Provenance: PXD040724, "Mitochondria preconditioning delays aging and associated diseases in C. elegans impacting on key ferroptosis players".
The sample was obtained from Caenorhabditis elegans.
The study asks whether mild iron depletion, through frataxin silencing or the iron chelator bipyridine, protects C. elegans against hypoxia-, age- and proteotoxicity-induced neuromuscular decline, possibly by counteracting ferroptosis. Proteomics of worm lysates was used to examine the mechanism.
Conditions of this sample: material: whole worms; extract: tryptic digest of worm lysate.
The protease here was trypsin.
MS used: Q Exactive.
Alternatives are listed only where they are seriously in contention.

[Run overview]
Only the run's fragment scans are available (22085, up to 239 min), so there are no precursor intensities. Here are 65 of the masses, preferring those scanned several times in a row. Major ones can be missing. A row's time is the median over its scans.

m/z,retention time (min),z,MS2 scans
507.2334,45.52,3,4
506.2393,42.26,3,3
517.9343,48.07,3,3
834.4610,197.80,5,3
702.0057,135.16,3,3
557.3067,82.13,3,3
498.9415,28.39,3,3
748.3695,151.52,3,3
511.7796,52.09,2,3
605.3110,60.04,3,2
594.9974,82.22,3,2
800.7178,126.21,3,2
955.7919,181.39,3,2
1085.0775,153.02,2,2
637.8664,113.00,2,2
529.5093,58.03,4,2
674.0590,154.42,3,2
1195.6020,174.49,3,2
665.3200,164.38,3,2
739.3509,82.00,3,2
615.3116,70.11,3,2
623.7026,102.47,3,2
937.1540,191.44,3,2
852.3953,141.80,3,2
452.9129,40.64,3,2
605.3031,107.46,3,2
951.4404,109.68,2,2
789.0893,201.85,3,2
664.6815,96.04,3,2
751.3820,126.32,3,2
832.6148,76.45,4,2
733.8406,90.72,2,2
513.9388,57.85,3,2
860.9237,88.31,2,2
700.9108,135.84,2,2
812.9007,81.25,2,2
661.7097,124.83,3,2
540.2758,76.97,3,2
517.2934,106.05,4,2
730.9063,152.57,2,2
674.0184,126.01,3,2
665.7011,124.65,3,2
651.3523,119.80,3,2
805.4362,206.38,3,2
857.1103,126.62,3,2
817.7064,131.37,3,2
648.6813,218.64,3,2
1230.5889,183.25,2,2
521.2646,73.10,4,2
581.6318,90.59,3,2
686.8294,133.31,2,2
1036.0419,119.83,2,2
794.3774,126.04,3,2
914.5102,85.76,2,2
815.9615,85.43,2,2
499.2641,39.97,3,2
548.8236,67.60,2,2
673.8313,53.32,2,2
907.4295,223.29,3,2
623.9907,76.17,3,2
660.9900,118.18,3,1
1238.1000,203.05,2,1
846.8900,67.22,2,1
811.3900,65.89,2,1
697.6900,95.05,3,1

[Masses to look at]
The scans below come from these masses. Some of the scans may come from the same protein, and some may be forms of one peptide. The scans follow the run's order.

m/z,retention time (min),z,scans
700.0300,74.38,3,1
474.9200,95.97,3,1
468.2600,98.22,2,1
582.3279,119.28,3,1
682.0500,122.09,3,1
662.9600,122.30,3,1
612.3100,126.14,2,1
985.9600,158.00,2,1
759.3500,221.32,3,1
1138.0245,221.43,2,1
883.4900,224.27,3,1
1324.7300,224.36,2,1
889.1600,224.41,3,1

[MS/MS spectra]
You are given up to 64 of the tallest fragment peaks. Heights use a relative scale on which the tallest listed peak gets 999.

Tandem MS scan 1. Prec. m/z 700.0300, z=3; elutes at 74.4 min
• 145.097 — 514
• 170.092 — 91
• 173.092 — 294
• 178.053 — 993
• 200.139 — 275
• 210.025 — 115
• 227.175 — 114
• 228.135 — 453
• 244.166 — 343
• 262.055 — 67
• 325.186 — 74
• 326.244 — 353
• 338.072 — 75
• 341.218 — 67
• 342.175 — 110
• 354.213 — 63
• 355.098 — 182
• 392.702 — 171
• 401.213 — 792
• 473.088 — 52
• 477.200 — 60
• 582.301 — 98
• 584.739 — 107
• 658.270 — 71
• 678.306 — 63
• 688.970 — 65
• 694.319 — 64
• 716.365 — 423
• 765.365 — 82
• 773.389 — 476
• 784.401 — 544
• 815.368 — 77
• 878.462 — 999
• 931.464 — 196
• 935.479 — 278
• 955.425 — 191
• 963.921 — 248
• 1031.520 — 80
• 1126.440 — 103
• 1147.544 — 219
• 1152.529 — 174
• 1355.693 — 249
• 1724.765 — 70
Peptide matches:
1) NLNPINPSRPPQVPGDPER picked at isotope +1, probability 90%
Marked peaks: {"401.213": "y(3)", "716.365": "y(13)²⁺", "773.389": "y(14)²⁺", "878.462": "y(16)²⁺", "935.479": "y(17)²⁺", "228.135": "b(2)", "342.175": "b(3)", "200.139": "a(2)", "325.186": "internal LNP"}

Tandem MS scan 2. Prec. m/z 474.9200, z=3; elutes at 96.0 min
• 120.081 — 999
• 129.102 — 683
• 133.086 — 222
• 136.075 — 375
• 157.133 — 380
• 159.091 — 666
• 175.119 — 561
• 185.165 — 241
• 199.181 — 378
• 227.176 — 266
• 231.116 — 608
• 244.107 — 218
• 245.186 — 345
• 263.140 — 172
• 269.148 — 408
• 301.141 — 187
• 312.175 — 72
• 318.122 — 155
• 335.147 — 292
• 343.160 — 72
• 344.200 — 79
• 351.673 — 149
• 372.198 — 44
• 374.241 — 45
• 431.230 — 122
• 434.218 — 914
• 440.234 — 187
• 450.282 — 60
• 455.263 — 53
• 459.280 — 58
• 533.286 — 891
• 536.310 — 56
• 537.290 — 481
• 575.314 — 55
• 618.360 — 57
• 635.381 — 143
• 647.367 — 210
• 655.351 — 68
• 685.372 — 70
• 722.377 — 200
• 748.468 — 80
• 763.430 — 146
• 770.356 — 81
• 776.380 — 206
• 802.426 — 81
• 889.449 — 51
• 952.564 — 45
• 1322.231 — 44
Peptide matches:
1) AKEFGIGWVVC[Carbamidomethyl]R picked at isotope +1, probability 90%
Marked peaks: {"175.119": "y(1)", "335.147": "y(2)", "434.218": "y(3)", "533.286": "y(4)", "776.380": "y(6)", "889.449": "b(8)", "318.122": "y(2)-NH3", "351.673": "y(5)-NH3²⁺", "685.372": "b(7)-H2O", "244.107": "internal GW", "120.081": "immonium F", "159.091": "immonium W"}

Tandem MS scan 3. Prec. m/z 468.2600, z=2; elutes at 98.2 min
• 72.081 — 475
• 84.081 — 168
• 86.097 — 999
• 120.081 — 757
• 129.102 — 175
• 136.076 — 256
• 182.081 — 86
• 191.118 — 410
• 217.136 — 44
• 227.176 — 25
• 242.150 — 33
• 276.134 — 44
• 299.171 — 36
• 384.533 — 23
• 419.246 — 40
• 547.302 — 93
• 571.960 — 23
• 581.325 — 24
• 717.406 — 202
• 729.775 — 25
Peptide matches:
1) AFGIQMLR, probability 98%
Marked peaks: {"419.246": "y(3)", "547.302": "y(4)", "717.406": "y(6)", "276.134": "b(3)", "191.118": "a(2)", "242.150": "internal IQ", "299.171": "internal GIQ", "86.097": "immonium L/I", "120.081": "immonium F"}

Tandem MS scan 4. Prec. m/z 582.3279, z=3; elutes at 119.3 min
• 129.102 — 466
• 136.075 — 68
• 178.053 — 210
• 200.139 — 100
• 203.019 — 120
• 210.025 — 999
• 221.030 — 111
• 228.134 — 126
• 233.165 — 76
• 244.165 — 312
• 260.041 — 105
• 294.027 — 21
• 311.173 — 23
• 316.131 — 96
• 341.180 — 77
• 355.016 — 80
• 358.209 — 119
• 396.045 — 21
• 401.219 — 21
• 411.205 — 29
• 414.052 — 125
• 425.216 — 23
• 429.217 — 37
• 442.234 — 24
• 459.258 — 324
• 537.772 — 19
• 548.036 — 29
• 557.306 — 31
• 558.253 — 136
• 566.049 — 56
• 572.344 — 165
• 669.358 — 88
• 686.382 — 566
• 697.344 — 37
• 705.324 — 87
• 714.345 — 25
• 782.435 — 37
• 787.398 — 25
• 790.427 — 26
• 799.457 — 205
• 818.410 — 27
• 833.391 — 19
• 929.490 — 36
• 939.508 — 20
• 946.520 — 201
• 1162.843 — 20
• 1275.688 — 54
Peptide matches:
1) LKPMSLEFLNITNPK, probability 99%
Marked peaks: {"244.165": "y(2)", "358.209": "y(3)", "459.258": "y(4)", "572.344": "y(5)", "686.382": "y(6)", "799.457": "y(7)", "1275.688": "y(11)", "557.306": "b(5)", "946.520": "b(8)", "129.102": "y(1)-H2O", "341.180": "y(3)-NH3", "442.234": "y(4)-NH3", "669.358": "y(6)-NH3", "782.435": "y(7)-NH3", "929.490": "b(8)-NH3", "316.131": "internal PMS", "429.217": "internal PMSL", "705.324": "internal PMSLEF"}

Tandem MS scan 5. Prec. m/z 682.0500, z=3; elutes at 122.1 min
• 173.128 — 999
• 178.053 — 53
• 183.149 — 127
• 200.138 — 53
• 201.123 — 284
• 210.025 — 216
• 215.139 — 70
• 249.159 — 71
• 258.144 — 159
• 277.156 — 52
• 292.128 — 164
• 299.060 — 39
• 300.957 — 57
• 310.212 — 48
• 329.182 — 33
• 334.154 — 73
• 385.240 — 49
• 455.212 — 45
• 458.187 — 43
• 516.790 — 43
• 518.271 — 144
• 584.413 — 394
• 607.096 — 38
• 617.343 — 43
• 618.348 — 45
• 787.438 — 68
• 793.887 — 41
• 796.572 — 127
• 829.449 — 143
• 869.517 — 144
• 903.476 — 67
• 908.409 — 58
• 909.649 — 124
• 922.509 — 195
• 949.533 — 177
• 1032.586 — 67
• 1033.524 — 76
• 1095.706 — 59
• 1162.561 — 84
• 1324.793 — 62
Peptide matches:
1) SIGAYIDNDGEIIVPLVKK, probability 99%
Marked peaks: {"584.413": "y(5)", "796.572": "y(7)", "909.649": "y(8)", "1095.706": "y(10)", "1324.793": "y(12)", "922.509": "y(17)²⁺", "201.123": "b(2)", "258.144": "b(3)", "329.182": "b(4)", "173.128": "a(2)", "249.159": "internal YI-CO", "277.156": "internal YI", "292.128": "internal GAY", "310.212": "internal IVP", "458.187": "internal IDND"}

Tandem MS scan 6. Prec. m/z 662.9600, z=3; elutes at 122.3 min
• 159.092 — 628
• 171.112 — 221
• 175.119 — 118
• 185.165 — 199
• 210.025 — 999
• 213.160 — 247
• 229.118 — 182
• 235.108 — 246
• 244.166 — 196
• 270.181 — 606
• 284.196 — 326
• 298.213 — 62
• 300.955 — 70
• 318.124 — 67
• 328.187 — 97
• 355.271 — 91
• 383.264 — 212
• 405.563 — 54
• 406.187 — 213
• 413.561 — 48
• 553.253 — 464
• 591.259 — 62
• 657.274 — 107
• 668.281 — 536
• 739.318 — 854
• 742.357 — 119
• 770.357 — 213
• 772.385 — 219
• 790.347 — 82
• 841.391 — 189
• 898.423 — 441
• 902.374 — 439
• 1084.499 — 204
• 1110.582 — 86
Peptide matches:
1) NSNHFGIAGWYADFAC[Carbamidomethyl]R picked at isotope +1, probability 99%
Marked peaks: {"175.119": "y(1)", "406.187": "y(3)", "553.253": "y(4)", "668.281": "y(5)", "739.318": "y(6)", "902.374": "y(7)", "657.274": "b(6)", "770.357": "b(7)", "841.391": "b(8)", "898.423": "b(9)", "1084.499": "b(10)", "318.124": "y(2)-NH3", "171.112": "internal GI", "235.108": "internal YA", "159.092": "immonium W"}

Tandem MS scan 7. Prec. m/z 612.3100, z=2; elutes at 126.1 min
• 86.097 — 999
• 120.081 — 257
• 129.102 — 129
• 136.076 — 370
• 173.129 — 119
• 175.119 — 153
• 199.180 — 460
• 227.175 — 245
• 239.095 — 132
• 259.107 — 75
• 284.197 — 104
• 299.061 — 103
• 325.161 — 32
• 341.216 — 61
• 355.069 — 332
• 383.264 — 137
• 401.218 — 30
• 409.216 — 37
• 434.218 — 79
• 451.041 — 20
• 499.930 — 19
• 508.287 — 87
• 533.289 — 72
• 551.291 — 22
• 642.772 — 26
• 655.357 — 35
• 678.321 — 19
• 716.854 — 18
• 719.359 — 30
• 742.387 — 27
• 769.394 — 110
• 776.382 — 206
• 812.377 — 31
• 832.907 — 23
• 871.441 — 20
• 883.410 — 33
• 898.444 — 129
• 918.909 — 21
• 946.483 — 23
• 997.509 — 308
Peptide matches:
1) EFGIGWVVC[Carbamidomethyl]R picked at isotope +1, probability 99%
Marked peaks: {"175.119": "y(1)", "434.218": "y(3)", "533.289": "y(4)", "719.359": "y(5)", "776.382": "y(6)", "946.483": "y(8)", "259.107": "b(2)-H2O", "86.097": "immonium L/I", "120.081": "immonium F"}

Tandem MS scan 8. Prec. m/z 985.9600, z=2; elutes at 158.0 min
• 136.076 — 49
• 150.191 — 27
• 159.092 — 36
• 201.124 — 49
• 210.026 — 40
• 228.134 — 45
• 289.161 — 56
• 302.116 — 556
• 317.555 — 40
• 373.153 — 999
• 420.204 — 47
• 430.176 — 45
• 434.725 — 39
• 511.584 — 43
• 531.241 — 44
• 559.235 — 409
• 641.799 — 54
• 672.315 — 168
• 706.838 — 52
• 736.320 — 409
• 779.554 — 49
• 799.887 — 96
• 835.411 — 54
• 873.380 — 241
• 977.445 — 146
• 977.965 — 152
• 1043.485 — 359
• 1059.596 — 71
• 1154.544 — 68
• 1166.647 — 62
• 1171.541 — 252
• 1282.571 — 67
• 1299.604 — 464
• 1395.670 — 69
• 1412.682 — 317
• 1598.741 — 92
Peptide matches:
1) [Acetyl]-MQAWIQQGLHGMQMGGR, probability 99%
Marked peaks: {"289.161": "y(3)", "420.204": "y(4)", "736.320": "y(7)", "873.380": "y(8)", "1043.485": "y(10)", "1171.541": "y(11)", "1299.604": "y(12)", "1412.682": "y(13)", "706.838": "y(13)²⁺", "799.887": "y(14)²⁺", "835.411": "y(15)²⁺", "302.116": "b(2)", "373.153": "b(3)", "559.235": "b(4)", "672.315": "b(5)", "1282.571": "y(12)-NH3", "641.799": "y(12)-NH3²⁺", "1395.670": "y(13)-NH3", "531.241": "a(4)", "977.445": "prec-NH3²⁺", "159.092": "immonium W"}

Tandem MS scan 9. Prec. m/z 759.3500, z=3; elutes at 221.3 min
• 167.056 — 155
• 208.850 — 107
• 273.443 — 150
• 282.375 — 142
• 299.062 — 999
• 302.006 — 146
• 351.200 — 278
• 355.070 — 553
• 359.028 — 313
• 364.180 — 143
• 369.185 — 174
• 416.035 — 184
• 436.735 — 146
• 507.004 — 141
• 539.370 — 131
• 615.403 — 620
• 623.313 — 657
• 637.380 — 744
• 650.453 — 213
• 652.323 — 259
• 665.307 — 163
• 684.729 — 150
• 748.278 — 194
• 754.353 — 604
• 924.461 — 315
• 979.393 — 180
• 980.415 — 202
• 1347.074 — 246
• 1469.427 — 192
Peptide matches:
1) GTGLC[Carbamidomethyl]MMVEVLC[Carbamidomethyl]GIMGGSAFGK picked at isotope +1, probability 60%
2) none of these, probability 40%
Marked peaks: {"351.200": "y(3)", "623.313": "y(7)", "754.353": "y(8)", "924.461": "y(10)", "979.393": "b(9)"}

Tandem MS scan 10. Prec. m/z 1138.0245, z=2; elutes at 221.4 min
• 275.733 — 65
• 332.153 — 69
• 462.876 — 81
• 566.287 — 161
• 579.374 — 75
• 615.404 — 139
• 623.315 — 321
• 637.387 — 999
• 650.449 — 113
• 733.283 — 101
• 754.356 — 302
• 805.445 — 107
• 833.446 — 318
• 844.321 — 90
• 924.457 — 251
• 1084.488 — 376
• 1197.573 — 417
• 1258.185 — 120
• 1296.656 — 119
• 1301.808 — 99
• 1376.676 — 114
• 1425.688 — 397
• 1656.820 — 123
Peptide matches:
1) GTGLC[Carbamidomethyl]MMVEVLC[Carbamidomethyl]GIMGGSAFGK, probability 90%
Marked peaks: {"566.287": "y(6)", "623.315": "y(7)", "754.356": "y(8)", "924.457": "y(10)", "1084.488": "y(11)", "1197.573": "y(12)", "1296.656": "y(13)", "1425.688": "y(14)", "733.283": "b(7)-H2O"}

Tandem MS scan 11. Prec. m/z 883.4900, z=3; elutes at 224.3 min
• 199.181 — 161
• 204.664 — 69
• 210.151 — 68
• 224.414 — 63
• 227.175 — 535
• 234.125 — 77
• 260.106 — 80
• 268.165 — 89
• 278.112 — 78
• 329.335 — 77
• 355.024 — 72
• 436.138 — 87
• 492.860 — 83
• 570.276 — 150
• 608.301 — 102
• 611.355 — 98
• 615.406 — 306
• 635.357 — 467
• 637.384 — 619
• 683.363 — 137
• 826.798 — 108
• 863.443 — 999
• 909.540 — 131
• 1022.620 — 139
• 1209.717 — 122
Peptide matches:
1) ILLPSSALNLLMQYNIPMPMLFK picked at isotope +1, probability 55%
2) none of these, probability 45%
Marked peaks: {"635.357": "y(5)", "863.443": "y(7)", "227.175": "b(2)", "909.540": "b(9)", "1022.620": "b(10)", "199.181": "a(2)", "260.106": "internal MQ", "278.112": "internal YN", "570.276": "internal PMPML"}

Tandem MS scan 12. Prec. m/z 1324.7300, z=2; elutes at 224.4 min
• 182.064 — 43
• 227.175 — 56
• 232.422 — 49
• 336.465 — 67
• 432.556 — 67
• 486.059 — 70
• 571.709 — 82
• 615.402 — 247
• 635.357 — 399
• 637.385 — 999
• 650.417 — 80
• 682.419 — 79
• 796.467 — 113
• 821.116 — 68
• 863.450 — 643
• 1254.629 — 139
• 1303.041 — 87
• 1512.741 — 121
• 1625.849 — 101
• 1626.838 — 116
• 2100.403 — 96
Peptide matches:
1) ILLPSSALNLLMQYNIPMPMLFK picked at isotope +1, probability 85%
2) ILLPSSALN[Deamidated]LLMQYNIPMPMLFK, probability 5%
Marked peaks (first sequence): {"635.357": "y(5)", "863.450": "y(7)", "1512.741": "y(12)", "227.175": "b(2)", "682.419": "b(7)"}

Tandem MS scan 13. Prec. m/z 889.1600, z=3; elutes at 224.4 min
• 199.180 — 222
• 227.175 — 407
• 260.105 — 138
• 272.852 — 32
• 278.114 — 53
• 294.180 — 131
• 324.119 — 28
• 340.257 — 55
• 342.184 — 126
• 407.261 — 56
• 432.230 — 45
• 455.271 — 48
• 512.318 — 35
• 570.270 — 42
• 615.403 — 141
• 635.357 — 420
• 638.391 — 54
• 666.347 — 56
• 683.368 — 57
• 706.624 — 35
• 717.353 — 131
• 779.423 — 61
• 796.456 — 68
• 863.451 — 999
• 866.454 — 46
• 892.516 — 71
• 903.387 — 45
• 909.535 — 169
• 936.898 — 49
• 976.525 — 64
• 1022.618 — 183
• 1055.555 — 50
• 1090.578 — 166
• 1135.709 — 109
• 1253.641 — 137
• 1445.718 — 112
Peptide matches:
1) ILLPSSALNLLM[Oxidation]QYNIPMPMLFK picked at isotope +2, probability 95%
Marked peaks: {"294.180": "y(2)", "407.261": "y(3)", "635.357": "y(5)", "863.451": "y(7)", "432.230": "y(7)²⁺", "976.525": "y(8)", "1090.578": "y(9)", "1253.641": "y(10)", "227.175": "b(2)", "340.257": "b(3)", "909.535": "b(9)", "1022.618": "b(10)", "1135.709": "b(11)", "892.516": "b(9)-NH3", "199.180": "a(2)", "278.114": "internal YN", "342.184": "internal IPM"}

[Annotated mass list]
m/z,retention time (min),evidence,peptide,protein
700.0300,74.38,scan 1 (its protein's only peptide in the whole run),NLNPINPSRPPQVPGDPER picked at isotope +1,Malate dehydrogenase (G5EDM5) (rests on one peptide)
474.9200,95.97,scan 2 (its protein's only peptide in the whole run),AKEFGIGWVVC[Carbamidomethyl]R picked at isotope +1,Malate dehydrogenase (G5EDM5) (rests on one peptide)
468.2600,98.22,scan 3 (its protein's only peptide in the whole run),AFGIQMLR,Brix domain-containing protein (Q95XG1) (rests on one peptide)
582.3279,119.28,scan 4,LKPMSLEFLNITNPK,ufd-1
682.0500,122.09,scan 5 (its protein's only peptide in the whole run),SIGAYIDNDGEIIVPLVKK,spcs-2 (rests on one peptide)
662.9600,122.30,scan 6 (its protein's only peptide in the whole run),NSNHFGIAGWYADFAC[Carbamidomethyl]R picked at isotope +1,Malate dehydrogenase (G5EDM5) (rests on one peptide)
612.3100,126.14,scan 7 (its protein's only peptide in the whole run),EFGIGWVVC[Carbamidomethyl]R picked at isotope +1,Malate dehydrogenase (G5EDM5) (rests on one peptide)
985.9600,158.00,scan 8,[Acetyl]-MQAWIQQGLHGMQMGGR,ufd-1
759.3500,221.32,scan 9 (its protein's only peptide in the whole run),GTGLC[Carbamidomethyl]MMVEVLC[Carbamidomethyl]GIMGGSAFGK picked at isotope +1 (uncertain),"Malate dehydrogenase (G5EDM5), if the peptide is right (rests on one peptide)"
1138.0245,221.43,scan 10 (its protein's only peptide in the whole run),GTGLC[Carbamidomethyl]MMVEVLC[Carbamidomethyl]GIMGGSAFGK,Malate dehydrogenase (G5EDM5) (rests on one peptide)
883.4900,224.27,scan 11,ILLPSSALNLLMQYNIPMPMLFK picked at isotope +1 (uncertain),"ufd-1, if the peptide is right"
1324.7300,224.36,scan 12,ILLPSSALNLLMQYNIPMPMLFK picked at isotope +1,ufd-1
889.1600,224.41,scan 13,ILLPSSALNLLM[Oxidation]QYNIPMPMLFK picked at isotope +2,ufd-1

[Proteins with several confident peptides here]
- Scans 1, 2, 6, 7 and 10: 5 peptides of Malate dehydrogenase (CELE_F36A2.3, G5EDM5). These scans cover residues 115-143, 249-270 and 313-331 of its 372 residues. Scan 9 may belong here too.
- Scans 4, 8, 12 and 13: 3 peptides of Ubiquitin fusion degradation protein 1 homolog (ufd-1, Q19584). These scans cover residues 1-17, 50-72 and 129-143 of its 342 residues. Scan 11 may belong here too.